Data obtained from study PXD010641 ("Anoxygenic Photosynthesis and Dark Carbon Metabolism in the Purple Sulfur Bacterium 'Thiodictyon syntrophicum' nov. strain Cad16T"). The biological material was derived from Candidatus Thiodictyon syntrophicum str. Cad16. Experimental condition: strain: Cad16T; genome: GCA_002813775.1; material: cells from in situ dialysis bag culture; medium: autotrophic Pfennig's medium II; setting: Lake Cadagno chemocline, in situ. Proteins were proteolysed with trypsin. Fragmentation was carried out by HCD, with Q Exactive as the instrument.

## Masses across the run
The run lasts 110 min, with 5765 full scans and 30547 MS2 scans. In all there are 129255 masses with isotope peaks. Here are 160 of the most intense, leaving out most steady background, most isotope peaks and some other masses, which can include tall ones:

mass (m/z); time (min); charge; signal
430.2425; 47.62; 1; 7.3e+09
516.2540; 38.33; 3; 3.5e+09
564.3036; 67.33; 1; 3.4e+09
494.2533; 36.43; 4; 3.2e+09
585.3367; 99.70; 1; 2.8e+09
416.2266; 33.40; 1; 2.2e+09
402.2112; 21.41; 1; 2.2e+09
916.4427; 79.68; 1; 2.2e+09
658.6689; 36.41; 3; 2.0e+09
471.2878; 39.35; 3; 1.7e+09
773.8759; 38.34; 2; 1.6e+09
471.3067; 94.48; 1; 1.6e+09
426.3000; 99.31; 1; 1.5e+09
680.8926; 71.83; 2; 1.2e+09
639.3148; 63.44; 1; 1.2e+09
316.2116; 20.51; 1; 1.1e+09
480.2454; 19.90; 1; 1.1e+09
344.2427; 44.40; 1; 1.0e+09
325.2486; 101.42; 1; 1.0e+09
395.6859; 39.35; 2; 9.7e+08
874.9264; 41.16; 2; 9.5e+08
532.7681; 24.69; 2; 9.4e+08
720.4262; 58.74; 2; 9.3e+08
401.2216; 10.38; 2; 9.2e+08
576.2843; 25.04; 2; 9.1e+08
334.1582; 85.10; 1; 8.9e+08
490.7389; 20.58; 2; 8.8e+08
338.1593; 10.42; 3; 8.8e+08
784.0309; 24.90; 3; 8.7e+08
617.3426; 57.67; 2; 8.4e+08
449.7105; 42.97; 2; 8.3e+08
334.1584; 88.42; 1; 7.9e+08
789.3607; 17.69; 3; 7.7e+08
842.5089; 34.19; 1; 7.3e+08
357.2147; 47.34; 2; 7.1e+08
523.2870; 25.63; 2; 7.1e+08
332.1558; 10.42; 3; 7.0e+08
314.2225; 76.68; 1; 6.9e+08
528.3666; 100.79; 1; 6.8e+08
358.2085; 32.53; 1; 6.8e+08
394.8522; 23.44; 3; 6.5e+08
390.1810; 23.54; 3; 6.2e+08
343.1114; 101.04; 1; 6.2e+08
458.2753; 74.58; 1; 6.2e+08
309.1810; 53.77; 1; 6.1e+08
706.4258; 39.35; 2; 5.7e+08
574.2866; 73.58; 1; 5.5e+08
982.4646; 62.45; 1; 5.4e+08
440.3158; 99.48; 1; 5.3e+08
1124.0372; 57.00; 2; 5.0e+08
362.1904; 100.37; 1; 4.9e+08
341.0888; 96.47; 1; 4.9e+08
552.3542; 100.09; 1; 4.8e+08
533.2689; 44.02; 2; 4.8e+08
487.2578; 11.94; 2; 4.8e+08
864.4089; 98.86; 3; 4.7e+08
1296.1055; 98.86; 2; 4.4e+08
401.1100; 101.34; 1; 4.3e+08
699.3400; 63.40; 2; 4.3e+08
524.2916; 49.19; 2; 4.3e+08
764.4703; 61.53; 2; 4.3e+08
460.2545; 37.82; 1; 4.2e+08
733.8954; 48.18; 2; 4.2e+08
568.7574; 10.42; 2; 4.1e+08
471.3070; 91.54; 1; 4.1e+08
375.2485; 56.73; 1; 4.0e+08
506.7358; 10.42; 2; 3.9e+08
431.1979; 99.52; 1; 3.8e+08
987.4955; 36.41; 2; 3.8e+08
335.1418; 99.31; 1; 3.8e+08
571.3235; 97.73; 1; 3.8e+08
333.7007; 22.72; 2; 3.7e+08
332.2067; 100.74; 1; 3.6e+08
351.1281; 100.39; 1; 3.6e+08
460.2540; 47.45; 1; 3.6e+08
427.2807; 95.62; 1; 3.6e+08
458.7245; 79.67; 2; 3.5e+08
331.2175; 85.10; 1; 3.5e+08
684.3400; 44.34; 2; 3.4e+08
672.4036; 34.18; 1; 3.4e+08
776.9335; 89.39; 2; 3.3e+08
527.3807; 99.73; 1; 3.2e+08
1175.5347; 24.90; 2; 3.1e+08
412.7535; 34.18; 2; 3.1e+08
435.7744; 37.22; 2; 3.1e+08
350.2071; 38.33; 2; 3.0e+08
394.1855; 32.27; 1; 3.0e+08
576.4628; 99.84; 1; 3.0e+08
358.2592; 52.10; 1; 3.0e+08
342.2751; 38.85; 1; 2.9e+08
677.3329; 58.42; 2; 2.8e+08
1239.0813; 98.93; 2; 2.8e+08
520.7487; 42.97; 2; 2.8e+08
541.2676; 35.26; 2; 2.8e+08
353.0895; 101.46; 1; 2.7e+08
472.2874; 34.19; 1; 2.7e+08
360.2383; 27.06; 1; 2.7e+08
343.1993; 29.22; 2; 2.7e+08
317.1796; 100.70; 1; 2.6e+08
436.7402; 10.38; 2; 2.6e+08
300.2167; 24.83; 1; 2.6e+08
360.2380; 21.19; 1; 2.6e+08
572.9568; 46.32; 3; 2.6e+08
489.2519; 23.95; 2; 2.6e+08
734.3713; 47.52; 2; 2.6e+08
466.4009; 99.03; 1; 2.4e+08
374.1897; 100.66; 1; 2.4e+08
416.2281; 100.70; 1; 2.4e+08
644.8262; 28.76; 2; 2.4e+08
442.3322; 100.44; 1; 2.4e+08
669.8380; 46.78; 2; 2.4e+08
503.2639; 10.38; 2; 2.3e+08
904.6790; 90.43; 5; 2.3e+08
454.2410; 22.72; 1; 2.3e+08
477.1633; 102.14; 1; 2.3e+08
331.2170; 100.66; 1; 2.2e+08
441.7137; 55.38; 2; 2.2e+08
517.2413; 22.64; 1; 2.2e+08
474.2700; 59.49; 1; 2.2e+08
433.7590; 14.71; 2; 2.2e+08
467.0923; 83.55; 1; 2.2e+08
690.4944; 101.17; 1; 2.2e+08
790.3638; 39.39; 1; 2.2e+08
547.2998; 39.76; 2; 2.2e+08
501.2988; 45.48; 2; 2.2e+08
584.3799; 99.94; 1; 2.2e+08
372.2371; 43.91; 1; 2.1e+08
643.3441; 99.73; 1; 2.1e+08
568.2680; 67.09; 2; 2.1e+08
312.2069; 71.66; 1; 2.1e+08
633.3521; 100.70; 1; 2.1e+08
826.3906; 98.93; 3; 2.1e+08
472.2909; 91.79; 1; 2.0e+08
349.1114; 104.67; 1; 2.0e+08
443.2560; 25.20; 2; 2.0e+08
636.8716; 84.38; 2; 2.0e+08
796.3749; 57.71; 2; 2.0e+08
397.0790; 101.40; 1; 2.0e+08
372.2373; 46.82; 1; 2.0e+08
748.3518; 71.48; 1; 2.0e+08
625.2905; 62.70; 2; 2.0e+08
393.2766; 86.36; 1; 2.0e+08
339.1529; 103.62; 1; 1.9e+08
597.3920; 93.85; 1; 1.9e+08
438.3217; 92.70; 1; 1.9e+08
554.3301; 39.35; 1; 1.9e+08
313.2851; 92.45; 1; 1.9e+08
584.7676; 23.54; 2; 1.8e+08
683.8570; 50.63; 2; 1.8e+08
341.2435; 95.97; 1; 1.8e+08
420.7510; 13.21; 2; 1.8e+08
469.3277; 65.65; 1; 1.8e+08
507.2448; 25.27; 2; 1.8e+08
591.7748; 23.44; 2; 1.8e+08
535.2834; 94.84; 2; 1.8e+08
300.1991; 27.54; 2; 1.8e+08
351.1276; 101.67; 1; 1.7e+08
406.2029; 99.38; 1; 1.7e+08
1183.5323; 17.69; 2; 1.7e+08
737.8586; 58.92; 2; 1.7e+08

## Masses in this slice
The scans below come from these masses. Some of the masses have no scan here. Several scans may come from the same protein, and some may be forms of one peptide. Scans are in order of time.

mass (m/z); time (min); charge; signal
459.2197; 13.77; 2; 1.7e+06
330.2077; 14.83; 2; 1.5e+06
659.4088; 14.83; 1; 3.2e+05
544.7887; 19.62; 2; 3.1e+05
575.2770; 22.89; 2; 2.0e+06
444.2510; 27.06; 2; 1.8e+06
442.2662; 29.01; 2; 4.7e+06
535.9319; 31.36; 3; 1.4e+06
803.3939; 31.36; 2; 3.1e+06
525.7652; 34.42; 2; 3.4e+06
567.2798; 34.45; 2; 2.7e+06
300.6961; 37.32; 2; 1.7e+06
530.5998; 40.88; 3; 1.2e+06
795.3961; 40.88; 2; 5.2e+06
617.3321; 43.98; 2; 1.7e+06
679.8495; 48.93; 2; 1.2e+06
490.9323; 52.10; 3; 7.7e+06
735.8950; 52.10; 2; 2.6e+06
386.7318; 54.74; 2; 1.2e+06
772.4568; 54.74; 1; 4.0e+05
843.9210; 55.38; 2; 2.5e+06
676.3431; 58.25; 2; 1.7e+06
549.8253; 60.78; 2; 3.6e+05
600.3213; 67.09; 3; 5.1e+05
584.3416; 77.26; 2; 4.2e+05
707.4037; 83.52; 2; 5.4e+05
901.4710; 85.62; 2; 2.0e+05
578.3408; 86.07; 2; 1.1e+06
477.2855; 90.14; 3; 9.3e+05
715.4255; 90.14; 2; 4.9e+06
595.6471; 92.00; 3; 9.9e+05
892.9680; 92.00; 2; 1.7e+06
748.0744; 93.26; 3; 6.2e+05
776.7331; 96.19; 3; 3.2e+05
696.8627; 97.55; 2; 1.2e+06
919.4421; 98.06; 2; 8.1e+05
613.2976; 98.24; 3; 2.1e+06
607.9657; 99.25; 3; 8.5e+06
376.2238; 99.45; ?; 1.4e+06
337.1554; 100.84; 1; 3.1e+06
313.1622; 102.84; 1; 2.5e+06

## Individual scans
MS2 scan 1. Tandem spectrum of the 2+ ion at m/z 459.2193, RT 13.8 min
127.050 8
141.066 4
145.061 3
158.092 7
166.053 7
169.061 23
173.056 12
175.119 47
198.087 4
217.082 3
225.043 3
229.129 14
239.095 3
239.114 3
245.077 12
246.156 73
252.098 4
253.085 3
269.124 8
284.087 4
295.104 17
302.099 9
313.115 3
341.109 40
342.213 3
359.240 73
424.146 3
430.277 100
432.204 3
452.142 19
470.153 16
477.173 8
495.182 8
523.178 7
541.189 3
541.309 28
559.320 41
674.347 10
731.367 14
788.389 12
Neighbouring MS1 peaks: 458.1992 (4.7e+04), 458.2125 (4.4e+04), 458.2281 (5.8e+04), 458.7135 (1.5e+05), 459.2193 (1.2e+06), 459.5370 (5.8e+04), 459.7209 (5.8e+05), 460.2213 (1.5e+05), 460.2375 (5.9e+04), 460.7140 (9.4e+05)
Peak assignments: 175.12 -> y1 | 246.16 -> y2 | 359.24 -> y3 | 430.28 -> y4 | 559.32 -> y5 | 674.35 -> y6 | 731.37 -> y7 | 788.39 -> y8 | 158.09 -> y1-NH3 | 229.13 -> y2-NH3 | 342.21 -> y3-NH3 | 541.31 -> y5-H2O | 169.06 -> b2-H2O | 341.11 -> b4-H2O | 470.15 -> b5-H2O | 541.19 -> b6-H2O | 145.06 -> internal GD-CO | 173.06 -> internal GD | 217.08 -> internal DE-CO | 245.08 -> internal DE | 284.09 -> internal GDE-H2O | 302.10 -> internal GDE
Sequences that fit:
* EGGDEALAR 0.99
Protein: Phosphate-specific transport system accessory protein PhoU (THSYN_30800, A0A2K8UIJ1, Candidatus Thiodictyon)

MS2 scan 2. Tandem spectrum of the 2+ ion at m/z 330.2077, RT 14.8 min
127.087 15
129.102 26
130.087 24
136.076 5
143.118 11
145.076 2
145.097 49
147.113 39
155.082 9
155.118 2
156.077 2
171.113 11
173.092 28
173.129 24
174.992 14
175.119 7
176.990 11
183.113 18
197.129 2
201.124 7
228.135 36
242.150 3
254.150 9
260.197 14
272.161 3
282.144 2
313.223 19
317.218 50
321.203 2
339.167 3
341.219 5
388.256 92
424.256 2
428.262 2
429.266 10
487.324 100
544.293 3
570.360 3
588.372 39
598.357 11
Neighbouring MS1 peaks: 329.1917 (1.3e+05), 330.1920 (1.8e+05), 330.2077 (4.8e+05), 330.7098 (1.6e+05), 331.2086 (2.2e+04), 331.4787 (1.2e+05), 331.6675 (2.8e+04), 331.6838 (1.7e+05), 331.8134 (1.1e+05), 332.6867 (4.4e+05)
Peak assignments: 147.11 -> y1 | 260.20 -> y2 | 317.22 -> y3 | 388.26 -> y4 | 487.32 -> y5 | 588.37 -> y6 | 173.09 -> b2 | 272.16 -> b3 | 129.10 -> y1-H2O | 130.09 -> y1-NH3 | 570.36 -> y6-H2O | 155.08 -> b2-H2O | 254.15 -> b3-H2O | 145.10 -> a2 | 321.20 -> parent-H2O++ | 143.12 -> internal VA-CO | 171.11 -> internal VA | 173.13 -> internal TV-CO | 183.11 -> internal TV-H2O | 201.12 -> internal TV | 228.14 -> internal VAG | 242.15 -> internal AGL | 341.22 -> internal VAGL
Sequences that fit:
* ATVAGLK 0.99
Protein: Small ribosomal subunit protein uS5 (rpsE, A0A2K8UDI1, Candidatus Thiodictyon)

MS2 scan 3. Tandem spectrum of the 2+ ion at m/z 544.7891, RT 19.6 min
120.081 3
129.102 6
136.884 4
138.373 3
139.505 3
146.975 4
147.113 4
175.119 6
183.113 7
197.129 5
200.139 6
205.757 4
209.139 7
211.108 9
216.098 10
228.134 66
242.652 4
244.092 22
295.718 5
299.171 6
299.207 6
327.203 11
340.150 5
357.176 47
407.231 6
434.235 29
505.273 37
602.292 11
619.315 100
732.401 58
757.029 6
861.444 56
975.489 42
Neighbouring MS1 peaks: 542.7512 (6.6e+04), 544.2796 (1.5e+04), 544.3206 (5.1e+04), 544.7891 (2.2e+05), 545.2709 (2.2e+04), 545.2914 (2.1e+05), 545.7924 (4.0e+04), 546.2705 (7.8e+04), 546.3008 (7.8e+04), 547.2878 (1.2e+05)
Peak assignments: 175.12 -> y1 | 434.24 -> y4 | 505.27 -> y5 | 619.32 -> y6 | 732.40 -> y7 | 861.44 -> y8 | 975.49 -> y9 | 228.13 -> b2 | 357.18 -> b3 | 602.29 -> y6-NH3 | 211.11 -> b2-NH3 | 340.15 -> b3-NH3 | 200.14 -> a2 | 216.10 -> internal NE-CO | 244.09 -> internal NE | 299.17 -> internal INA
Sequences that fit:
* INEINAGTTR 0.99
Protein: Uncharacterized protein (THSYN_24305, A0A2K8UDU2, Candidatus Thiodictyon)

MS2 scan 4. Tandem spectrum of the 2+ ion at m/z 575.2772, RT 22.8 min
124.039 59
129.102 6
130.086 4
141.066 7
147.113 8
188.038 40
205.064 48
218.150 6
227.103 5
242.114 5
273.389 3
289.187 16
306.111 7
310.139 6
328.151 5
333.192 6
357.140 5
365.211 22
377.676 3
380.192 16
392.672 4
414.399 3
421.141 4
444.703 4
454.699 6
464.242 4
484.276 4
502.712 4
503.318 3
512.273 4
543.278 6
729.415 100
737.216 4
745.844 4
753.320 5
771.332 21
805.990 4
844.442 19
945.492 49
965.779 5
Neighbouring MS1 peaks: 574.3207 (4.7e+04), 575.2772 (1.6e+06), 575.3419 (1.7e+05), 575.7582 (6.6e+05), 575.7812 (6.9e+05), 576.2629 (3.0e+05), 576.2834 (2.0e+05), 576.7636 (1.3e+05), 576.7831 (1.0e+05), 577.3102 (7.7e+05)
Peak assignments: 147.11 -> y1 | 218.15 -> y2 | 289.19 -> y3 | 503.32 -> y5 | 729.42 -> y7 | 365.21 -> y7++ | 844.44 -> y8 | 945.49 -> y9 | 205.06 -> b2 | 306.11 -> b3 | 421.14 -> b4 | 129.10 -> y1-H2O | 130.09 -> y1-NH3 | 464.24 -> y9-H2O++ | 141.07 -> b2-CH4SO | 242.11 -> b3-CH4SO | 357.14 -> b4-CH4SO | 543.28 -> parent-CH4SO++ | 227.10 -> internal PE | 310.14 -> internal PET-H2O | 328.15 -> internal PET | 512.27 -> internal PETIA
Sequences that fit:
* GM[+15.9949]TDPETIAAK 0.99
Protein: Small ribosomal subunit protein uS5 (rpsE, A0A2K8UDI1, Candidatus Thiodictyon)

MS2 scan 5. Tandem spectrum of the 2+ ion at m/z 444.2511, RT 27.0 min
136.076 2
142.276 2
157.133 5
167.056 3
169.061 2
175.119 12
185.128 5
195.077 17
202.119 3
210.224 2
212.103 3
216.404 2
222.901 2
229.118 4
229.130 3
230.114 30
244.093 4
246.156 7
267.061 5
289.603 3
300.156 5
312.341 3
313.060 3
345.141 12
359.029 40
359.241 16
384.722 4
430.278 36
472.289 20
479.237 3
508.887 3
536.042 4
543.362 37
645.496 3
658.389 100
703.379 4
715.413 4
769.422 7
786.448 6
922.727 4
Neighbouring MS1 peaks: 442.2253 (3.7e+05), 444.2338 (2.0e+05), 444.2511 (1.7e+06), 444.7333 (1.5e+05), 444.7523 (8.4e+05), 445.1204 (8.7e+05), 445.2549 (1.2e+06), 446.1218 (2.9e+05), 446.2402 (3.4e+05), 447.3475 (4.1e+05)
Peak assignments: 175.12 -> y1 | 246.16 -> y2 | 359.24 -> y3 | 430.28 -> y4 | 543.36 -> y5 | 658.39 -> y6 | 786.45 -> y7 | 230.11 -> b2 | 345.14 -> b3 | 229.13 -> y2-NH3 | 769.42 -> y7-NH3 | 384.72 -> y7-H2O++ | 212.10 -> b2-H2O | 202.12 -> a2 | 157.13 -> internal LA-CO | 185.13 -> internal LA | 229.12 -> internal DL | 244.09 -> internal QD | 300.16 -> internal DLA
Sequences that fit:
* TQDLALAR 0.99
Protein: Phosphate-specific transport system accessory protein PhoU (THSYN_30800, A0A2K8UIJ1, Candidatus Thiodictyon)

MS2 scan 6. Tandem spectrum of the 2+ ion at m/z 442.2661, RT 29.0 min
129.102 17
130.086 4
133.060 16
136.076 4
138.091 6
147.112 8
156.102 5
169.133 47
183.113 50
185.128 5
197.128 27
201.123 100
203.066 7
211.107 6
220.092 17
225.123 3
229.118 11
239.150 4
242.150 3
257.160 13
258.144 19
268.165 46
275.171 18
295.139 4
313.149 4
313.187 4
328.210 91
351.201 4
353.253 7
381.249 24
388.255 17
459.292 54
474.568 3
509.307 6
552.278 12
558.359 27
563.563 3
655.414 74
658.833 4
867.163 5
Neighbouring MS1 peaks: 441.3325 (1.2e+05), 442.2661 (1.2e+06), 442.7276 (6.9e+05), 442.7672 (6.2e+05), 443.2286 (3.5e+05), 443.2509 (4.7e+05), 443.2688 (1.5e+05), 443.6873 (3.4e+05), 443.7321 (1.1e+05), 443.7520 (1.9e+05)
Peak assignments: 147.11 -> y1 | 275.17 -> y2 | 388.26 -> y3 | 459.29 -> y4 | 558.36 -> y5 | 655.41 -> y6 | 328.21 -> y6++ | 229.12 -> b2 | 129.10 -> y1-H2O | 130.09 -> y1-NH3 | 257.16 -> y2-H2O | 258.14 -> y2-NH3 | 211.11 -> b2-H2O | 201.12 -> a2 | 169.13 -> internal VP-CO | 185.13 -> internal AI | 197.13 -> internal VP | 242.15 -> internal IQ | 268.17 -> internal PVA | 313.19 -> internal AIQ | 381.25 -> internal PVAI | 509.31 -> internal PVAIQ
Sequences that fit:
* EVPVAIQK 0.99
Protein: Small ribosomal subunit protein uS5 (rpsE, A0A2K8UDI1, Candidatus Thiodictyon)

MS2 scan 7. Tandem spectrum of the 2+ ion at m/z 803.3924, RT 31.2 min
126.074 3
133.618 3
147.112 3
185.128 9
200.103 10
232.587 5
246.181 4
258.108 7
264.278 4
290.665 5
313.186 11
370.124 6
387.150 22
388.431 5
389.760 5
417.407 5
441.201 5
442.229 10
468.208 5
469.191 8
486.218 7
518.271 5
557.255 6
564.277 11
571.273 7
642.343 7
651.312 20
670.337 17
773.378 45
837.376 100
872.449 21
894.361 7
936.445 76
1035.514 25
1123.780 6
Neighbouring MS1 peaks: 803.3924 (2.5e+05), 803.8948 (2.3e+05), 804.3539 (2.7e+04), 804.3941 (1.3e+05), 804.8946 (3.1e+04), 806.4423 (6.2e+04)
Peak assignments: 147.11 -> y1 | 246.18 -> y2 | 564.28 -> y6 | 651.31 -> y7 | 837.38 -> y9 | 936.45 -> y10 | 1035.51 -> y11 | 185.13 -> b2 | 313.19 -> b3 | 442.23 -> b4 | 571.27 -> b5 | 670.34 -> b6 | 773.38 -> y9-CH4SO | 872.45 -> y10-CH4SO | 642.34 -> a6 | 200.10 -> internal AQ | 258.11 -> internal QE | 387.15 -> internal QEE | 486.22 -> internal QEEV
Sequences that fit:
* LAQEEVVGESGGGM[+15.9949]VK 0.99
Protein: Nucleoid-associated protein THSYN_15640 (THSYN_15640, A0A2K8U9H9, Candidatus Thiodictyon)

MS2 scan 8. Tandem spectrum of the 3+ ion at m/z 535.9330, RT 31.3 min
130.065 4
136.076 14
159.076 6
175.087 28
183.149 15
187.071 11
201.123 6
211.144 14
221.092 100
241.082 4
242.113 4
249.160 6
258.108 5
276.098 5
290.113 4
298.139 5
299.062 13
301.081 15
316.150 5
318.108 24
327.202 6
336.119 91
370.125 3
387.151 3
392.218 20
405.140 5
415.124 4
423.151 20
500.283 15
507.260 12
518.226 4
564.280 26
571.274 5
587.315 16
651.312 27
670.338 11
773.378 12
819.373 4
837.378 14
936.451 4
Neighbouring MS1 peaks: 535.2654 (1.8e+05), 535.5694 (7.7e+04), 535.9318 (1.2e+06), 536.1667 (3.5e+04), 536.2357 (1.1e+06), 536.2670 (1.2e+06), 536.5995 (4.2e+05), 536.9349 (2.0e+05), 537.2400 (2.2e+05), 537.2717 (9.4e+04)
The same neutral mass as scan 7, in a different charge state and at about the same time. The peaks in common include that scan's b5, b6, y6, y7, y9 and y10.
Peak assignments: 507.26 -> y5 | 564.28 -> y6 | 651.31 -> y7 | 837.38 -> y9 | 936.45 -> y10 | 571.27 -> b5 | 670.34 -> b6 | 500.28 -> y6-CH4SO | 587.32 -> y7-CH4SO | 773.38 -> y9-CH4SO | 819.37 -> y9-H2O
Sequences that fit:
* LAQEEVVGESGGGM[+15.9949]VK 0.90
Protein: Nucleoid-associated protein THSYN_15640 (THSYN_15640, A0A2K8U9H9, Candidatus Thiodictyon)

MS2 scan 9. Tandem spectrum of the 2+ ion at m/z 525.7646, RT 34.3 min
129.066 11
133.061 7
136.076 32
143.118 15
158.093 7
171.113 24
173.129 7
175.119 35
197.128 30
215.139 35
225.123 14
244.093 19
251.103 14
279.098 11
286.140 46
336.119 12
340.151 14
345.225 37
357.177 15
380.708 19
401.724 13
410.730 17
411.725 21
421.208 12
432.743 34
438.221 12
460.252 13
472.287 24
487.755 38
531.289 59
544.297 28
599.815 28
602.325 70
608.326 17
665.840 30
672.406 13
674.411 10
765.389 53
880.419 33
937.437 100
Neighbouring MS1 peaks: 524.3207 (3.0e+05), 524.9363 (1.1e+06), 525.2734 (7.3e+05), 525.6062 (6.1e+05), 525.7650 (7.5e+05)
Peak assignments: 175.12 -> y1 | 345.23 -> y3 | 460.25 -> y4 | 531.29 -> y5 | 602.33 -> y6 | 765.39 -> y7 | 880.42 -> y8 | 937.44 -> y9 | 171.11 -> b2 | 286.14 -> b3 | 158.09 -> y1-NH3 | 143.12 -> a2 | 251.10 -> internal DY-CO | 279.10 -> internal DY | 336.12 -> internal GDY | 357.18 -> internal AADV | 136.08 -> imm Y
Sequences that fit:
* IGDYAADVAR 0.99
Protein: Phosphate-specific transport system accessory protein PhoU (THSYN_30800, A0A2K8UIJ1, Candidatus Thiodictyon)

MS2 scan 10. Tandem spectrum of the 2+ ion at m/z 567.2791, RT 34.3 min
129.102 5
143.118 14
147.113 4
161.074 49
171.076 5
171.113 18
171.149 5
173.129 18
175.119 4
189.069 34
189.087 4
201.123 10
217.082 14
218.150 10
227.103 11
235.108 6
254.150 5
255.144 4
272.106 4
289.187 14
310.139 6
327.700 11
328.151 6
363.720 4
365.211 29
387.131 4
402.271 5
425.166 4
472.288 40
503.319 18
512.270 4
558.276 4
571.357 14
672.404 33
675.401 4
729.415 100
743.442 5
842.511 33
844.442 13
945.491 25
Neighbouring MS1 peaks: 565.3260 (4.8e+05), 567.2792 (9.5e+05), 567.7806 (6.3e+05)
Against scan 4, the neutral mass is about 16.00 Da lighter. Recurring here: that scan's y1, y2, y3, y5, y7, y7++, y8 and y9. Moved by the same mass: scan 4's b2 to 189.07.
Peak assignments: 147.11 -> y1 | 218.15 -> y2 | 289.19 -> y3 | 402.27 -> y4 | 503.32 -> y5 | 729.42 -> y7 | 365.21 -> y7++ | 844.44 -> y8 | 945.49 -> y9 | 189.07 -> b2 | 129.10 -> y1-H2O | 201.12 -> y2-NH3 | 272.11 -> b3-H2O | 387.13 -> b4-H2O | 161.07 -> a2 | 558.28 -> parent-H2O++ | 189.09 -> internal TD-CO | 217.08 -> internal TD | 227.10 -> internal PE | 310.14 -> internal PET-H2O | 328.15 -> internal PET | 512.27 -> internal PETIA
Sequences that fit:
* GMTDPETIAAK 0.99
Protein: Small ribosomal subunit protein uS5 (rpsE, A0A2K8UDI1, Candidatus Thiodictyon)

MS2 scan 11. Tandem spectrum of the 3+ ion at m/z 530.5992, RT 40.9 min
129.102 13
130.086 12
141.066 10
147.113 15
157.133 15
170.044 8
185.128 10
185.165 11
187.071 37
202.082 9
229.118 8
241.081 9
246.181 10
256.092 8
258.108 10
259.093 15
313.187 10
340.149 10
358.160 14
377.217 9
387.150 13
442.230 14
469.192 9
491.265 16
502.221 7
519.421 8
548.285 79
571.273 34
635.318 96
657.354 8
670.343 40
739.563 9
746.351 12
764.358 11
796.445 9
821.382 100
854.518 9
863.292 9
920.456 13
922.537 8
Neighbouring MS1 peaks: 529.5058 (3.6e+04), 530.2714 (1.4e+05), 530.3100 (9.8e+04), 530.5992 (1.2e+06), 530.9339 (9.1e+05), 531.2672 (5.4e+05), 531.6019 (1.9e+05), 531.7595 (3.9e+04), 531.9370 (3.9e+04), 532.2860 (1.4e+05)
Relative to scan 7, this peptide measures about 15.99 Da lighter. The peaks in common include that scan's b2, b3, b4, b5, b6, y1 and y2. Moved by the same mass: that scan's y6 to 548.29, y7 to 635.32, y9 to 821.38, y10 to 920.46.
Peak assignments: 147.11 -> y1 | 246.18 -> y2 | 491.27 -> y5 | 548.29 -> y6 | 635.32 -> y7 | 764.36 -> y8 | 821.38 -> y9 | 920.46 -> y10 | 185.13 -> b2 | 313.19 -> b3 | 442.23 -> b4 | 571.27 -> b5 | 670.34 -> b6 | 129.10 -> y1-H2O | 130.09 -> y1-NH3 | 746.35 -> y8-H2O | 157.13 -> a2 | 187.07 -> internal GE | 202.08 -> internal SGG | 229.12 -> internal EV | 241.08 -> internal EE-H2O | 258.11 -> internal QE | 259.09 -> internal EE | 340.15 -> internal EEV-H2O | 358.16 -> internal EEV | 387.15 -> internal QEE
Sequences that fit:
* LAQEEVVGESGGGMVK 0.99
Protein: Nucleoid-associated protein THSYN_15640 (THSYN_15640, A0A2K8U9H9, Candidatus Thiodictyon)

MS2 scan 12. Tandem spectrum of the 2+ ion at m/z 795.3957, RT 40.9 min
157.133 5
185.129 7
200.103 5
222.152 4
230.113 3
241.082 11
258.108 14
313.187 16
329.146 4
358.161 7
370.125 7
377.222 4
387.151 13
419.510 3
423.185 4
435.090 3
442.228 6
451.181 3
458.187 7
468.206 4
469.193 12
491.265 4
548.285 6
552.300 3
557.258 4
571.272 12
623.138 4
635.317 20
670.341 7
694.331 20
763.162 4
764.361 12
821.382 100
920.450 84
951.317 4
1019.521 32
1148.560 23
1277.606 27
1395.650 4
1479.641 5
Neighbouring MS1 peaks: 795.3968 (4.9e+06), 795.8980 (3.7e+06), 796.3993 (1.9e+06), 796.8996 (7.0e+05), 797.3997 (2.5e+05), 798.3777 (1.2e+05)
Same neutral mass as scan 11, in a different charge state and at about the same time. Recurring here: scan 11's b5, b6, y5, y6, y7, y8, y9 and y10.
Peak assignments: 377.22 -> y3 | 491.27 -> y5 | 548.29 -> y6 | 635.32 -> y7 | 764.36 -> y8 | 821.38 -> y9 | 920.45 -> y10 | 1019.52 -> y11 | 1148.56 -> y12 | 1277.61 -> y13 | 185.13 -> b2 | 313.19 -> b3 | 442.23 -> b4 | 571.27 -> b5 | 670.34 -> b6 | 694.33 -> y14-H2O++ | 157.13 -> a2 | 200.10 -> internal AQ | 230.11 -> internal QE-CO | 258.11 -> internal QE | 329.15 -> internal AQE | 358.16 -> internal EEV | 387.15 -> internal QEE | 458.19 -> internal AQEE
Sequences that fit:
* LAQEEVVGESGGGMVK 0.99
Protein: Nucleoid-associated protein THSYN_15640 (THSYN_15640, A0A2K8U9H9, Candidatus Thiodictyon)

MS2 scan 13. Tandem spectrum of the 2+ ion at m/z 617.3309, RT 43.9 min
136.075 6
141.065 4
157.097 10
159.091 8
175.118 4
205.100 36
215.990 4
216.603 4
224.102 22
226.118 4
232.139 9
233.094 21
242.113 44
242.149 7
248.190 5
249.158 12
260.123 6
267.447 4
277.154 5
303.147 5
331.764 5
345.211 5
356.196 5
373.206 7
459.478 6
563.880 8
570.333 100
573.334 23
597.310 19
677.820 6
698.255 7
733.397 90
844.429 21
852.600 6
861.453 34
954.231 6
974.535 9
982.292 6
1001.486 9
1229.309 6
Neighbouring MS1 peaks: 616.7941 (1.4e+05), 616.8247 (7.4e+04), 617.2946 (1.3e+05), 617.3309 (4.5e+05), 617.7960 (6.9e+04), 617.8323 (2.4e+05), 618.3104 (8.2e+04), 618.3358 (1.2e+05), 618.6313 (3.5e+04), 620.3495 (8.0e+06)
Peak assignments: 175.12 -> y1 | 232.14 -> y2 | 570.33 -> y5 | 733.40 -> y6 | 861.45 -> y7 | 974.54 -> y8 | 260.12 -> b3 | 373.21 -> b4 | 277.15 -> y5-NH3++ | 844.43 -> y7-NH3 | 141.07 -> b2-H2O | 242.11 -> b3-H2O | 345.21 -> a4 | 242.15 -> internal LQ | 136.08 -> imm Y
Sequences that fit:
* GTTLQYPLQGR 0.99
Protein: Small ribosomal subunit protein uS5 (rpsE, A0A2K8UDI1, Candidatus Thiodictyon)

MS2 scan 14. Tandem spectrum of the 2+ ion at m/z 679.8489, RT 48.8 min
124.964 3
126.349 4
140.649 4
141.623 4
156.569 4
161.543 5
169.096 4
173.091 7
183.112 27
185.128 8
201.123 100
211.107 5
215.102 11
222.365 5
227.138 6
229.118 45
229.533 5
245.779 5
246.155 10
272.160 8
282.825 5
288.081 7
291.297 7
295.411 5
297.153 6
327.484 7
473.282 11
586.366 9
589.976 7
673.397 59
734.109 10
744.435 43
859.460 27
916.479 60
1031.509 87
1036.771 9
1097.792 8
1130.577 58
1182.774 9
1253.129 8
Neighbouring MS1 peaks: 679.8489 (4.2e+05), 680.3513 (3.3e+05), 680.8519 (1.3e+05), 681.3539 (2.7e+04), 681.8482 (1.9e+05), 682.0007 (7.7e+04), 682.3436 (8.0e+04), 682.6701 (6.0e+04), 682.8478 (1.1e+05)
Peak assignments: 246.16 -> y2 | 473.28 -> y4 | 586.37 -> y5 | 673.40 -> y6 | 744.44 -> y7 | 859.46 -> y8 | 916.48 -> y9 | 1031.51 -> y10 | 1130.58 -> y11 | 229.12 -> b2 | 211.11 -> b2-H2O | 201.12 -> a2 | 185.13 -> internal LA | 215.10 -> internal VD | 272.16 -> internal ASI | 288.08 -> internal DGD
Sequences that fit:
* EVVDGDASINLAR 0.99
Protein: Phosphate-specific transport system accessory protein PhoU (THSYN_30800, A0A2K8UIJ1, Candidatus Thiodictyon)

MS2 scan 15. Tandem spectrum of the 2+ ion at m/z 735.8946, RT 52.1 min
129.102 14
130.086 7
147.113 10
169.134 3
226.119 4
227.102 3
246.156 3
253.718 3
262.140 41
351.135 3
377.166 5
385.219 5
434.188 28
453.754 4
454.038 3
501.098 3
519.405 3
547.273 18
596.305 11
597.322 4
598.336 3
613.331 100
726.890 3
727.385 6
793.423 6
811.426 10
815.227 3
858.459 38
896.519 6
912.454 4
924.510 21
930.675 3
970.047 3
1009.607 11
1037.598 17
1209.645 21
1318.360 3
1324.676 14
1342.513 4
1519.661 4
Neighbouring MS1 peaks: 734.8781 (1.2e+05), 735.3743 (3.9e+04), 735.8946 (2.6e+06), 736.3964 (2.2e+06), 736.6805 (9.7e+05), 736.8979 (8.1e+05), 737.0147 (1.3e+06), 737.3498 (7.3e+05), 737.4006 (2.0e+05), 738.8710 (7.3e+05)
Peak assignments: 147.11 -> y1 | 262.14 -> y2 | 377.17 -> y3 | 434.19 -> y4 | 547.27 -> y5 | 858.46 -> y8 | 385.22 -> b3 | 613.33 -> b5 | 811.43 -> b7 | 924.51 -> b8 | 1037.60 -> b9 | 1209.65 -> b11 | 1324.68 -> b12 | 129.10 -> y1-H2O | 130.09 -> y1-NH3 | 596.31 -> b5-NH3 | 793.42 -> b7-H2O | 453.75 -> b8-H2O++ | 896.52 -> a8 | 1009.61 -> a9 | 726.89 -> parent-H2O++ | 727.39 -> parent-NH3++ | 597.32 -> internal PTLLGD
Sequences that fit:
* RVEIDPTLLGDDK 0.99
Protein: Nucleoid-associated protein THSYN_15640 (THSYN_15640, A0A2K8U9H9, Candidatus Thiodictyon)

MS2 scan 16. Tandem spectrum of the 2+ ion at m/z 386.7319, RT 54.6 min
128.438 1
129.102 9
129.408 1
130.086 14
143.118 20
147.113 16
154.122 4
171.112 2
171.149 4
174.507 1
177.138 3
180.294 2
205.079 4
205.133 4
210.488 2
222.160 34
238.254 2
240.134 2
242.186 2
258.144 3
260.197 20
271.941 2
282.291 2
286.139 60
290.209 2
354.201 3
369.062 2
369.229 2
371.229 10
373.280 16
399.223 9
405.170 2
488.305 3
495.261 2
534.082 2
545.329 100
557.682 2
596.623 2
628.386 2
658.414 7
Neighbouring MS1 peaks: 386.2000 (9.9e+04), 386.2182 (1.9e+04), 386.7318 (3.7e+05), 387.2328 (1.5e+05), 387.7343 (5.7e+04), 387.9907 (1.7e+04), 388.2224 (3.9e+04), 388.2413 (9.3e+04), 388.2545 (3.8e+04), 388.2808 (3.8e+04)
Peak assignments: 147.11 -> y1 | 260.20 -> y2 | 373.28 -> y3 | 488.31 -> y4 | 545.33 -> y5 | 658.41 -> y6 | 129.10 -> y1-H2O | 130.09 -> y1-NH3 | 242.19 -> y2-H2O | 495.26 -> b6-H2O | 143.12 -> internal GI-CO | 171.11 -> internal GI | 286.14 -> internal IGD | 399.22 -> internal IGDL
Sequences that fit:
* GGIGDLLK 0.99
Protein: Nucleoid-associated protein THSYN_15640 (THSYN_15640, A0A2K8U9H9, Candidatus Thiodictyon)

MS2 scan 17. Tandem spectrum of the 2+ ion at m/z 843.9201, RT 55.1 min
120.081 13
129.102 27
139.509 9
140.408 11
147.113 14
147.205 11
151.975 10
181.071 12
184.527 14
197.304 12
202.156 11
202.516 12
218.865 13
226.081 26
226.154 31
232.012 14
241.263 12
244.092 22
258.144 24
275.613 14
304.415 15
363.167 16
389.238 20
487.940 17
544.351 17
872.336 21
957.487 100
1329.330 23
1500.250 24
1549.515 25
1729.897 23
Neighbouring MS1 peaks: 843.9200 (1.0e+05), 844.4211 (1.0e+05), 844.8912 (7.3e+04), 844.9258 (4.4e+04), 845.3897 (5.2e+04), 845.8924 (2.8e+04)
Peak assignments: 147.11 -> y1 | 389.24 -> y3 | 957.49 -> y9 | 244.09 -> b2 | 129.10 -> y1-H2O | 258.14 -> y2-H2O | 226.08 -> b2-H2O | 363.17 -> a3 | 120.08 -> imm F
Sequences that fit:
* [+42.0106]-SNFNPKPEGDGLLEK 0.85
Protein: Small ribosomal subunit protein uS5 (rpsE, A0A2K8UDI1, Candidatus Thiodictyon)

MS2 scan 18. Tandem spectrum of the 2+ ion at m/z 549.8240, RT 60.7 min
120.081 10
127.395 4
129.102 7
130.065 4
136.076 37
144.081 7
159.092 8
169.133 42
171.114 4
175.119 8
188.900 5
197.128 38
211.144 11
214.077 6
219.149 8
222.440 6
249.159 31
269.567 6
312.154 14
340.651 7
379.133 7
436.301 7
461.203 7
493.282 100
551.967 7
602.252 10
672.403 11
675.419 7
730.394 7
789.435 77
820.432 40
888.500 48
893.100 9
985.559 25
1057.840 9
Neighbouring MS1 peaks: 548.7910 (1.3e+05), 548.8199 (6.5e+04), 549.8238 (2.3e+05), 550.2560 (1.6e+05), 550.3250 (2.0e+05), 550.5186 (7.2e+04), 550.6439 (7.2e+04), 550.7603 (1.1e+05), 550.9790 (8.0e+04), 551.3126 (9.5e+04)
Peak assignments: 789.44 -> y7 | 888.50 -> y8 | 985.56 -> y9 | 493.28 -> y9++ | 211.14 -> b2 | 129.10 -> y1-H2O | 169.13 -> internal PV-CO | 197.13 -> internal PV | 312.15 -> internal PVD
Sequences that fit:
* IPVDVVESLK 0.60
Protein: CopG family transcriptional regulator (THSYN_08545, A0A2K8U5X8, Candidatus Thiodictyon), if the peptide is right

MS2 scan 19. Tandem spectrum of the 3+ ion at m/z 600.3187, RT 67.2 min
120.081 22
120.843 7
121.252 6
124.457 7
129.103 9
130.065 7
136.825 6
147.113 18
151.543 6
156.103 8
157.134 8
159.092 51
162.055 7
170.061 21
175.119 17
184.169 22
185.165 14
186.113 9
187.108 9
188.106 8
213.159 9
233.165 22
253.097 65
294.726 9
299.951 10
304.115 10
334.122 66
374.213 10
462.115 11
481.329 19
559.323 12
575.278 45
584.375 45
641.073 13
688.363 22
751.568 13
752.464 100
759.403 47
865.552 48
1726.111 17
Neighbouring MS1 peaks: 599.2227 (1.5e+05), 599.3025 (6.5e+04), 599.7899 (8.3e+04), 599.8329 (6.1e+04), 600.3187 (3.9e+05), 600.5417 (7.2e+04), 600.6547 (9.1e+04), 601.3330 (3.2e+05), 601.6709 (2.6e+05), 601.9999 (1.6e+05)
Peak assignments: no ion series assigned
Sequences that fit: not identified

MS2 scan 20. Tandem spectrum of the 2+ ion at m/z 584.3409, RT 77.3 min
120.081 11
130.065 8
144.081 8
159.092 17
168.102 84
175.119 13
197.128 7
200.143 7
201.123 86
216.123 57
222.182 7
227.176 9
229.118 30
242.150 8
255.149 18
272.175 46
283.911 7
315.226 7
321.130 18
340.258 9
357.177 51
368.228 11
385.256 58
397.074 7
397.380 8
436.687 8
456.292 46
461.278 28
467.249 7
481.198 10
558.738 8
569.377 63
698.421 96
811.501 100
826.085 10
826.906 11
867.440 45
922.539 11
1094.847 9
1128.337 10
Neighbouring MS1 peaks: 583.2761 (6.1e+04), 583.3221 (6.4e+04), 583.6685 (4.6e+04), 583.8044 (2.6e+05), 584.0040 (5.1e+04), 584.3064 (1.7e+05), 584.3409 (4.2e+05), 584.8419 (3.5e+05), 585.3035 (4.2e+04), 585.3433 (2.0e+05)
Peak assignments: 175.12 -> y1 | 385.26 -> y3 | 456.29 -> y4 | 569.38 -> y5 | 698.42 -> y6 | 811.50 -> y7 | 229.12 -> b2 | 357.18 -> b3 | 368.23 -> y3-NH3 | 922.54 -> y8-NH3 | 461.28 -> y8-H2O++ | 201.12 -> a2 | 242.15 -> internal LQ
Sequences that fit:
* DLQIELAPIR 0.99
Protein: DUF1640 domain-containing protein (THSYN_11435, A0A2K8U7I2, Candidatus Thiodictyon)

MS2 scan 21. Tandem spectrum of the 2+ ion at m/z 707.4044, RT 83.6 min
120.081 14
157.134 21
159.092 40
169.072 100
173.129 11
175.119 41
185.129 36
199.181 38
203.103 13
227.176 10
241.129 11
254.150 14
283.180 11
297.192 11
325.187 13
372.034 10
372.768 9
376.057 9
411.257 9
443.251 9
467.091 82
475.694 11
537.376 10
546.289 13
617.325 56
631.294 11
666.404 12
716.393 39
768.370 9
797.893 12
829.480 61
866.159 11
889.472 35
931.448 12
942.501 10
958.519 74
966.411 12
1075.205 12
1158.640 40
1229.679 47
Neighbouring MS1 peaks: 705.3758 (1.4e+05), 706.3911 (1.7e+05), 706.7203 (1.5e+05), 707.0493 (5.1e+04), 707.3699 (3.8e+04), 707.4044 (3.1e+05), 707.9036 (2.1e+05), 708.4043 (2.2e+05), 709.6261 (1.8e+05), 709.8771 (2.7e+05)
Peak assignments: 175.12 -> y1 | 546.29 -> y4 | 617.33 -> y5 | 716.39 -> y6 | 829.48 -> y7 | 958.52 -> y8 | 1158.64 -> y10 | 1229.68 -> y11 | 185.13 -> b2 | 325.19 -> b4-H2O | 157.13 -> a2 | 443.25 -> internal SLEL
Sequences that fit:
* IAASLELVAELER 0.99
Protein: Phosphate-specific transport system accessory protein PhoU (THSYN_30800, A0A2K8UIJ1, Candidatus Thiodictyon)

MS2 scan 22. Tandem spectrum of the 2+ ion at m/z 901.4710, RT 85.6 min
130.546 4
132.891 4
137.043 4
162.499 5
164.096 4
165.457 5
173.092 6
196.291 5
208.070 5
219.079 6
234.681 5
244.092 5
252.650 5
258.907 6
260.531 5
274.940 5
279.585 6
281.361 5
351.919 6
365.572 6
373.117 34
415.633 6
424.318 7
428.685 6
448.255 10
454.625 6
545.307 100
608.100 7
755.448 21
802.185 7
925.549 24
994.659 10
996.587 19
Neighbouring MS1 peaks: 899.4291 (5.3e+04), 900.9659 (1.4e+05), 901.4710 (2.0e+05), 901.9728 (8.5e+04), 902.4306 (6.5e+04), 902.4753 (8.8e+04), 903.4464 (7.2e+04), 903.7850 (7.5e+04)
Peak assignments: 448.26 -> y4 | 545.31 -> y5 | 755.45 -> y7 | 925.55 -> y9 | 996.59 -> y10 | 244.09 -> b2 | 373.12 -> b3-H2O | 173.09 -> internal TA | 219.08 -> internal M[+15.9949]A
Sequences that fit:
* ENM[+15.9949]AELTAGLPLPPGFK via the M+1 peak 0.90
Protein: Nucleoid-associated protein THSYN_15640 (THSYN_15640, A0A2K8U9H9, Candidatus Thiodictyon)

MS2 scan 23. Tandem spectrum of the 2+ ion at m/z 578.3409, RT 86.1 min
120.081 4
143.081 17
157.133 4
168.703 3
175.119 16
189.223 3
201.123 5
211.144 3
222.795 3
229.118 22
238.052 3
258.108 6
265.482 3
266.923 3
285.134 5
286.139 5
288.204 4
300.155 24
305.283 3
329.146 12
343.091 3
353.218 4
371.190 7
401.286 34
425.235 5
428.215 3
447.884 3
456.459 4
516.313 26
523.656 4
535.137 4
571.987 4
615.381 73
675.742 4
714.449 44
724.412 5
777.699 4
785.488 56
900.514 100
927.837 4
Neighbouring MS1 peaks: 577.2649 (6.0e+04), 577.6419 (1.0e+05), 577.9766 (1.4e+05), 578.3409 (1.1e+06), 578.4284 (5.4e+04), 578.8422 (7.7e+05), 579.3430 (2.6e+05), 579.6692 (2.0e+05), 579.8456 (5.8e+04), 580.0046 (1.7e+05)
Peak assignments: 175.12 -> y1 | 288.20 -> y2 | 401.29 -> y3 | 516.31 -> y4 | 615.38 -> y5 | 714.45 -> y6 | 785.49 -> y7 | 900.51 -> y8 | 143.08 -> b2 | 371.19 -> b4 | 201.12 -> internal ID-CO | 229.12 -> internal ID | 286.14 -> internal DAV | 300.16 -> internal AID
Sequences that fit:
* AAIDAVVDLIR 0.99
Protein: Phosphate-specific transport system accessory protein PhoU (THSYN_30800, A0A2K8UIJ1, Candidatus Thiodictyon)

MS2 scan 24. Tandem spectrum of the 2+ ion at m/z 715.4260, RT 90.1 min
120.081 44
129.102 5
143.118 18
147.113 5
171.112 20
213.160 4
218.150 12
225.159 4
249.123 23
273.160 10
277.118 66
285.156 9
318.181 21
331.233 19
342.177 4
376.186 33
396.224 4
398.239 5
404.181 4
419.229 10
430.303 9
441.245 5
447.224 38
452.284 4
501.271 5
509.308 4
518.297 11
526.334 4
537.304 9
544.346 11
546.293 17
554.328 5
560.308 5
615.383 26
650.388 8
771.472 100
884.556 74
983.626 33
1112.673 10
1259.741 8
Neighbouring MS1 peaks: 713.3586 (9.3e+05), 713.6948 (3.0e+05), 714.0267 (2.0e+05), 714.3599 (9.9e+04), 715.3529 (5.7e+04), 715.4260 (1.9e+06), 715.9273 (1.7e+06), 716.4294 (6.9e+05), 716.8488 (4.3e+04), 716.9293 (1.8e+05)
Peak assignments: 147.11 -> y1 | 218.15 -> y2 | 331.23 -> y3 | 430.30 -> y4 | 544.35 -> y5 | 615.38 -> y6 | 771.47 -> y8 | 884.56 -> y9 | 983.63 -> y10 | 1112.67 -> y11 | 1259.74 -> y12 | 171.11 -> b2 | 318.18 -> b3 | 447.22 -> b4 | 546.29 -> b5 | 129.10 -> y1-H2O | 143.12 -> a2 | 419.23 -> a4 | 518.30 -> a5 | 213.16 -> internal VL | 249.12 -> internal FE-CO | 277.12 -> internal FE | 285.16 -> internal VAN | 342.18 -> internal GVAN | 376.19 -> internal VFE | 398.24 -> internal ANVL | 120.08 -> imm F
Sequences that fit:
* AVFEVLGVANVLAK 0.99
Protein: Small ribosomal subunit protein uS5 (rpsE, A0A2K8UDI1, Candidatus Thiodictyon)

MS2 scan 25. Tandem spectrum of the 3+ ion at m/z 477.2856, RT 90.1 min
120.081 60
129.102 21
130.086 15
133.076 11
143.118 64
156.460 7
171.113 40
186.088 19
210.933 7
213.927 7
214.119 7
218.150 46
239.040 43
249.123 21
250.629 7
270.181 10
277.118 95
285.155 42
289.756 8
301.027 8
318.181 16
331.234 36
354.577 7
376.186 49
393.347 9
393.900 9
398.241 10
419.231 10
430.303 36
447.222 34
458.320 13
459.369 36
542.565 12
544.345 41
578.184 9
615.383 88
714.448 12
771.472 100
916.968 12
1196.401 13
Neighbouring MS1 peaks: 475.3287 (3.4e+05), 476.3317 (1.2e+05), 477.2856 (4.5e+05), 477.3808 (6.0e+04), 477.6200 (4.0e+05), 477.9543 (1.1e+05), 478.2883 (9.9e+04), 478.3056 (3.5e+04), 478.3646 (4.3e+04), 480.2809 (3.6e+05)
The same neutral mass as scan 24, in a different charge state and at about the same time. Shared peaks include scan 24's b3, b4, y2, y3, y4, y5, y6 and y8.
Peak assignments: 218.15 -> y2 | 331.23 -> y3 | 430.30 -> y4 | 544.35 -> y5 | 615.38 -> y6 | 714.45 -> y7 | 771.47 -> y8 | 171.11 -> b2 | 318.18 -> b3 | 447.22 -> b4 | 129.10 -> y1-H2O | 130.09 -> y1-NH3 | 143.12 -> a2 | 419.23 -> a4 | 186.09 -> internal AN | 214.12 -> internal NV | 249.12 -> internal FE-CO | 270.18 -> internal VLG | 277.12 -> internal FE | 285.16 -> internal VAN | 376.19 -> internal VFE | 398.24 -> internal ANVL | 120.08 -> imm F
Sequences that fit:
* AVFEVLGVANVLAK 0.99
Protein: Small ribosomal subunit protein uS5 (rpsE, A0A2K8UDI1, Candidatus Thiodictyon)

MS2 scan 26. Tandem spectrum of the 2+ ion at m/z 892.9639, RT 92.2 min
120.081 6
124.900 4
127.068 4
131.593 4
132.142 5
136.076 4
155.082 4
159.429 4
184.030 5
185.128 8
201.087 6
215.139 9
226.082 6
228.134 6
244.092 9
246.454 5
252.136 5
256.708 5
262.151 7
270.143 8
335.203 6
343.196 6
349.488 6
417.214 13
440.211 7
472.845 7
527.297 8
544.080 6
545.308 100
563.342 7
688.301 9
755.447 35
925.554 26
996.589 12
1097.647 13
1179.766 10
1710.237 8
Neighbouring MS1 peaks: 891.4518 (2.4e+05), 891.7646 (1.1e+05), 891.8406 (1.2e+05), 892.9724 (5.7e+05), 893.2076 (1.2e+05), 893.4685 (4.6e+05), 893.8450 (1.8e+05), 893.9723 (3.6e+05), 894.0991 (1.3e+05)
Peak assignments: 545.31 -> y5 | 755.45 -> y7 | 925.55 -> y9 | 996.59 -> y10 | 1097.65 -> y11 | 244.09 -> b2 | 688.30 -> b6 | 226.08 -> b2-H2O | 155.08 -> internal PG | 201.09 -> internal AE | 215.14 -> internal LT | 252.14 -> internal PPG | 343.20 -> internal LTAG | 120.08 -> imm F
Sequences that fit:
* ENMAELTAGLPLPPGFK 0.90
Protein: Nucleoid-associated protein THSYN_15640 (THSYN_15640, A0A2K8U9H9, Candidatus Thiodictyon)

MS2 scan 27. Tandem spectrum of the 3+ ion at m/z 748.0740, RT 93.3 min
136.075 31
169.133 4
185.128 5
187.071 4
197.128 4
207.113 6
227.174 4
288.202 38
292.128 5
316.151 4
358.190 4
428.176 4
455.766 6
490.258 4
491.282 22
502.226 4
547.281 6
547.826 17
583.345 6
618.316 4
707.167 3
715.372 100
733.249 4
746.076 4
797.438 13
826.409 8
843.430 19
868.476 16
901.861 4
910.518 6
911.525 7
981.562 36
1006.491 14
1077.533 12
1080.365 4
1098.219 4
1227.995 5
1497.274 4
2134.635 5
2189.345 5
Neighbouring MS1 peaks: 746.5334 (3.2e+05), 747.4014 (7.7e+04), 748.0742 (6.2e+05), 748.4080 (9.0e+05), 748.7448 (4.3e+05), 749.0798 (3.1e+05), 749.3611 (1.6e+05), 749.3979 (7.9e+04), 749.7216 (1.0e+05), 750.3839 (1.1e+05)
Peak assignments: 288.20 -> y2 | 490.26 -> y4 | 547.28 -> y5 | 618.32 -> y6 | 715.37 -> y7 | 358.19 -> y7++ | 843.43 -> y8 | 1006.49 -> y9 | 1077.53 -> y10 | 227.17 -> b2 | 797.44 -> b7 | 910.52 -> b8 | 981.56 -> b9 | 826.41 -> y8-NH3 | 185.13 -> internal AL | 292.13 -> internal YQ | 316.15 -> internal SDL | 428.18 -> internal PAGSD | 136.08 -> imm Y | 911.53 -> b8 iso1
Sequences that fit:
* ILEQEALLALAAYQPAGSDLR 0.99
Protein: Phosphate-specific transport system accessory protein PhoU (THSYN_30800, A0A2K8UIJ1, Candidatus Thiodictyon)

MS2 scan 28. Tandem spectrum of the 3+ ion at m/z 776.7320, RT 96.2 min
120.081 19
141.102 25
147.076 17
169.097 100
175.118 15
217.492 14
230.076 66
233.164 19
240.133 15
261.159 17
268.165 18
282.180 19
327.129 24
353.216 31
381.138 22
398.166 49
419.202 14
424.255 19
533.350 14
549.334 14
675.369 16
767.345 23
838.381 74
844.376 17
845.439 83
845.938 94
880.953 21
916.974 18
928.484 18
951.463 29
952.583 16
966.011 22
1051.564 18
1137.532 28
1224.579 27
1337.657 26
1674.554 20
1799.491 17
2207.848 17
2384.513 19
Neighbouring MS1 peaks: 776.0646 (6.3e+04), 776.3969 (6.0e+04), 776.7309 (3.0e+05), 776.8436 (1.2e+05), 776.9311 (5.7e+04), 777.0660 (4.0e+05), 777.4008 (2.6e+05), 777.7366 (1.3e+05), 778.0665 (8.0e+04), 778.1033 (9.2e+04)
Peak assignments: 175.12 -> y1 | 767.35 -> y5 | 838.38 -> y6 | 951.46 -> y7 | 1224.58 -> y9 | 1337.66 -> y10 | 845.44 -> y14++ | 880.95 -> y15++ | 966.01 -> y17++ | 230.08 -> b2 | 327.13 -> b3 | 398.17 -> b4 | 381.14 -> b4-NH3 | 141.10 -> internal PA-CO | 169.10 -> internal PA | 240.13 -> internal AAP | 268.17 -> internal PAV | 282.18 -> internal PAL | 353.22 -> internal APAL | 845.94 -> y14++ iso1
Sequences that fit:
* DNPAVAAPALALSWIAHYYER 0.99
Protein: Phosphate-specific transport system accessory protein PhoU (THSYN_30800, A0A2K8UIJ1, Candidatus Thiodictyon)

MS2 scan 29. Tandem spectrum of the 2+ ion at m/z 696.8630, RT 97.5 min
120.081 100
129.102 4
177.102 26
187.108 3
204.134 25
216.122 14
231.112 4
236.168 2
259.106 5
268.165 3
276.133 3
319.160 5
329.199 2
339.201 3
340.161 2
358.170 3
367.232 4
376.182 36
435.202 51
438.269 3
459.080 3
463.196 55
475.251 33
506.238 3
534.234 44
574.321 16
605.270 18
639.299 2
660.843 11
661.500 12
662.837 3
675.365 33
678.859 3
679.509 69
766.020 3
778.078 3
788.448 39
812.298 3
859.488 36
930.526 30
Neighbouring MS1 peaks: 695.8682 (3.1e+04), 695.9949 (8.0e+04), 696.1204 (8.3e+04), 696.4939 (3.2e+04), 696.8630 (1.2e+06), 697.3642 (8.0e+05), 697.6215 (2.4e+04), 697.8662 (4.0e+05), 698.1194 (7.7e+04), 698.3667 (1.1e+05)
Peak assignments: 204.13 -> y2 | 319.16 -> y3 | 376.18 -> y4 | 475.25 -> y5 | 574.32 -> y6 | 675.37 -> y7 | 788.45 -> y8 | 859.49 -> y9 | 930.53 -> y10 | 259.11 -> b2 | 463.20 -> b4 | 534.23 -> b5 | 605.27 -> b6 | 129.10 -> y1-H2O | 187.11 -> y2-NH3 | 358.17 -> y4-H2O | 231.11 -> a2 | 435.20 -> a4 | 506.24 -> a5 | 276.13 -> internal GFA | 120.08 -> imm F
Sequences that fit:
* [-17.0265]-QFGFAALTVVGDGK 0.99
Protein: Small ribosomal subunit protein uS5 (rpsE, A0A2K8UDI1, Candidatus Thiodictyon)

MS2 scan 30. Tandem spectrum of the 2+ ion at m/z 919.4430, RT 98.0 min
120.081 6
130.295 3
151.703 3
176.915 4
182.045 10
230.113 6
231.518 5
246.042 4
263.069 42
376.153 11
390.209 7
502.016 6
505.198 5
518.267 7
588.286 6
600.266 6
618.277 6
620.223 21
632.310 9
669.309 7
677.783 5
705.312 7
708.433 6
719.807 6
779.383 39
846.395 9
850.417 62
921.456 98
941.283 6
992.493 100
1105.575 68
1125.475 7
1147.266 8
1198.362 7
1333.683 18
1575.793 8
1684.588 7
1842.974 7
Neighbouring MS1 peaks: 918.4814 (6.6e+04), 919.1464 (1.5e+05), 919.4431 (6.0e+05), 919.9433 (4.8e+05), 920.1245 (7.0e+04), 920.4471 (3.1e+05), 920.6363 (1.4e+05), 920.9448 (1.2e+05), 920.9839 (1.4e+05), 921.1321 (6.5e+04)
Peak assignments: 390.21 -> y3 | 518.27 -> y5 | 632.31 -> y6 | 779.38 -> y7 | 850.42 -> y8 | 921.46 -> y9 | 992.49 -> y10 | 1105.58 -> y11 | 1333.68 -> y13 | 263.07 -> b2 | 376.15 -> b3 | 505.20 -> b4 | 620.22 -> b5 | 846.40 -> b7 | 669.31 -> b6-CH4SO | 120.08 -> imm F
Sequences that fit:
* DM[+15.9949]LEDLLAAAFNGASQR 0.99
Protein: Nucleoid-associated protein THSYN_15640 (THSYN_15640, A0A2K8U9H9, Candidatus Thiodictyon)

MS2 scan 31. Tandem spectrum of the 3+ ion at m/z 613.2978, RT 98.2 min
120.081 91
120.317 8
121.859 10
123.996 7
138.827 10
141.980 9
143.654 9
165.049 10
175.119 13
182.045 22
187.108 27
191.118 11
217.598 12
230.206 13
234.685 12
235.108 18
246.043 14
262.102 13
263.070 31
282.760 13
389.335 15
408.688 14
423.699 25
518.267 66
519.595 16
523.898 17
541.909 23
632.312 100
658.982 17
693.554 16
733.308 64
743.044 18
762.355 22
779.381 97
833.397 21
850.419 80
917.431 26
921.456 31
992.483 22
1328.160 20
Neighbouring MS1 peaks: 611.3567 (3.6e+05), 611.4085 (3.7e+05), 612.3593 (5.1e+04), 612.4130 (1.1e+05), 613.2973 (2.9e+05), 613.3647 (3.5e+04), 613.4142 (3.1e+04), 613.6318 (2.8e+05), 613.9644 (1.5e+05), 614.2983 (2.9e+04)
Same neutral mass as scan 30, at another charge and at about the same time. Recurring here: scan 30's b2, y5, y6, y7, y8, y9 and y10.
Peak assignments: 175.12 -> y1 | 518.27 -> y5 | 632.31 -> y6 | 779.38 -> y7 | 850.42 -> y8 | 921.46 -> y9 | 992.48 -> y10 | 263.07 -> b2 | 733.31 -> b6 | 917.43 -> b8 | 762.36 -> y7-NH3 | 833.40 -> y8-NH3 | 120.08 -> imm F
Sequences that fit:
* DM[+15.9949]LEDLLAAAFNGASQR 0.99
Protein: Nucleoid-associated protein THSYN_15640 (THSYN_15640, A0A2K8U9H9, Candidatus Thiodictyon)

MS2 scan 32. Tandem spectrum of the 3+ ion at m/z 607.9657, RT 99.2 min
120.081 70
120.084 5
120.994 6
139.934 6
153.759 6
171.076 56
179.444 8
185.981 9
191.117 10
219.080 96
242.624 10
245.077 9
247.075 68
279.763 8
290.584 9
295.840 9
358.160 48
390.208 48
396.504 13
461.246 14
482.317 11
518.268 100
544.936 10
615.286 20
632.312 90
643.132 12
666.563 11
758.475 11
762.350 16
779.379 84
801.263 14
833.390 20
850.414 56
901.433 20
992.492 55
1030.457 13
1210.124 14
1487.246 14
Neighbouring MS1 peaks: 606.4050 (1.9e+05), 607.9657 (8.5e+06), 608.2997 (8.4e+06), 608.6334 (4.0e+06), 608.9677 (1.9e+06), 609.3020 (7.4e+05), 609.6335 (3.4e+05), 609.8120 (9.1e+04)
Relative to scan 30, the neutral mass is about 16.00 Da lighter. Shared peaks include that scan's y3, y5, y6, y7, y8 and y10. Moved by the same mass: scan 30's b2 to 247.08.
Peak assignments: 390.21 -> y3 | 461.25 -> y4 | 518.27 -> y5 | 632.31 -> y6 | 779.38 -> y7 | 850.41 -> y8 | 992.49 -> y10 | 247.08 -> b2 | 901.43 -> b8 | 615.29 -> y6-NH3 | 762.35 -> y7-NH3 | 833.39 -> y8-NH3 | 219.08 -> a2 | 245.08 -> internal ED | 358.16 -> internal LED | 120.08 -> imm F
Sequences that fit:
* DMLEDLLAAAFNGASQR 0.99
Protein: Nucleoid-associated protein THSYN_15640 (THSYN_15640, A0A2K8U9H9, Candidatus Thiodictyon)

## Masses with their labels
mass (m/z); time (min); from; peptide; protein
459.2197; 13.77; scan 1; EGGDEALAR; Phosphate-specific transport system accessory protein PhoU (A0A2K8UIJ1)
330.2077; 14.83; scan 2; ATVAGLK; rpsE
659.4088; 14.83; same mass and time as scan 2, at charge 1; ATVAGLK; rpsE
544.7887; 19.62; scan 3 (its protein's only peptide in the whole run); INEINAGTTR; Uncharacterized protein (A0A2K8UDU2) (rests on one peptide)
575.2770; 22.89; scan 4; GM[+15.9949]TDPETIAAK; rpsE
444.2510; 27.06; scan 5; TQDLALAR; Phosphate-specific transport system accessory protein PhoU (A0A2K8UIJ1)
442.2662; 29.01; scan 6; EVPVAIQK; rpsE
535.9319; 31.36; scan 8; LAQEEVVGESGGGM[+15.9949]VK; Nucleoid-associated protein THSYN_15640 (A0A2K8U9H9)
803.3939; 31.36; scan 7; LAQEEVVGESGGGM[+15.9949]VK; Nucleoid-associated protein THSYN_15640 (A0A2K8U9H9)
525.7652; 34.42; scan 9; IGDYAADVAR; Phosphate-specific transport system accessory protein PhoU (A0A2K8UIJ1)
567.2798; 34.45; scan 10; GMTDPETIAAK; rpsE
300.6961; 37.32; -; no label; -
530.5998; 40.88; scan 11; LAQEEVVGESGGGMVK; Nucleoid-associated protein THSYN_15640 (A0A2K8U9H9)
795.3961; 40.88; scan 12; LAQEEVVGESGGGMVK; Nucleoid-associated protein THSYN_15640 (A0A2K8U9H9)
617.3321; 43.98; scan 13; GTTLQYPLQGR; rpsE
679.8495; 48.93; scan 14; EVVDGDASINLAR; Phosphate-specific transport system accessory protein PhoU (A0A2K8UIJ1)
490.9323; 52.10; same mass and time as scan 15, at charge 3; RVEIDPTLLGDDK; Nucleoid-associated protein THSYN_15640 (A0A2K8U9H9)
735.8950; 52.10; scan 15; RVEIDPTLLGDDK; Nucleoid-associated protein THSYN_15640 (A0A2K8U9H9)
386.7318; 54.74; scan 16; GGIGDLLK; Nucleoid-associated protein THSYN_15640 (A0A2K8U9H9)
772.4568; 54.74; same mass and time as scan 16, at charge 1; GGIGDLLK; Nucleoid-associated protein THSYN_15640 (A0A2K8U9H9)
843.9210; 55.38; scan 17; [+42.0106]-SNFNPKPEGDGLLEK; rpsE
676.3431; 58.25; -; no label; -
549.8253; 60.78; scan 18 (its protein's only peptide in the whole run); IPVDVVESLK (uncertain); CopG family transcriptional regulator (A0A2K8U5X8), if the peptide is right (rests on one peptide)
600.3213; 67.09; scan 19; no label; -
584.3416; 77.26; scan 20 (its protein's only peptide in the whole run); DLQIELAPIR; DUF1640 domain-containing protein (A0A2K8U7I2) (rests on one peptide)
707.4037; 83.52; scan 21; IAASLELVAELER; Phosphate-specific transport system accessory protein PhoU (A0A2K8UIJ1)
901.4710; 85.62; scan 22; ENM[+15.9949]AELTAGLPLPPGFK via the M+1 peak; Nucleoid-associated protein THSYN_15640 (A0A2K8U9H9)
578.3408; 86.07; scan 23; AAIDAVVDLIR; Phosphate-specific transport system accessory protein PhoU (A0A2K8UIJ1)
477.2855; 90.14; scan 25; AVFEVLGVANVLAK; rpsE
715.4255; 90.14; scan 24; AVFEVLGVANVLAK; rpsE
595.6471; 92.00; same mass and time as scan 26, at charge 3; ENMAELTAGLPLPPGFK; Nucleoid-associated protein THSYN_15640 (A0A2K8U9H9)
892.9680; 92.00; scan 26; ENMAELTAGLPLPPGFK; Nucleoid-associated protein THSYN_15640 (A0A2K8U9H9)
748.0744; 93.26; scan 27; ILEQEALLALAAYQPAGSDLR; Phosphate-specific transport system accessory protein PhoU (A0A2K8UIJ1)
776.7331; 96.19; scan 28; DNPAVAAPALALSWIAHYYER; Phosphate-specific transport system accessory protein PhoU (A0A2K8UIJ1)
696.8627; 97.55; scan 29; [-17.0265]-QFGFAALTVVGDGK; rpsE
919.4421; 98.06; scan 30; DM[+15.9949]LEDLLAAAFNGASQR; Nucleoid-associated protein THSYN_15640 (A0A2K8U9H9)
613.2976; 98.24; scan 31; DM[+15.9949]LEDLLAAAFNGASQR; Nucleoid-associated protein THSYN_15640 (A0A2K8U9H9)
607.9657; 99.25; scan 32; DMLEDLLAAAFNGASQR; Nucleoid-associated protein THSYN_15640 (A0A2K8U9H9)
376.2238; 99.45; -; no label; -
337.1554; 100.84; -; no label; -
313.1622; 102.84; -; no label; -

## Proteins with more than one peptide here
- Scans 1, 5, 9, 14, 21, 23, 27 and 28: 8 peptides of Phosphate-specific transport system accessory protein PhoU (THSYN_30800, A0A2K8UIJ1, Candidatus Thiodictyon). These scans cover residues 34-54, 56-76, 78-100, 139-147 and 162-193 of its 217 residues.
- Scans 2, 4, 6, 10, 13, 17, 24, 25 and 29: 7 peptides of Small ribosomal subunit protein uS5 (rpsE, A0A2K8UDI1, Candidatus Thiodictyon). These scans cover residues 2-16, 32-45, 57-64, 80-90, 115-128 and 141-158 of its 168 residues.
- Scans 7, 8, 11, 12, 15, 16, 22, 26, 30, 31 and 32: 5 peptides of Nucleoid-associated protein THSYN_15640 (THSYN_15640, A0A2K8U9H9, Candidatus Thiodictyon). These scans cover residues 3-10, 26-41, 52-81 and 88-104 of its 107 residues.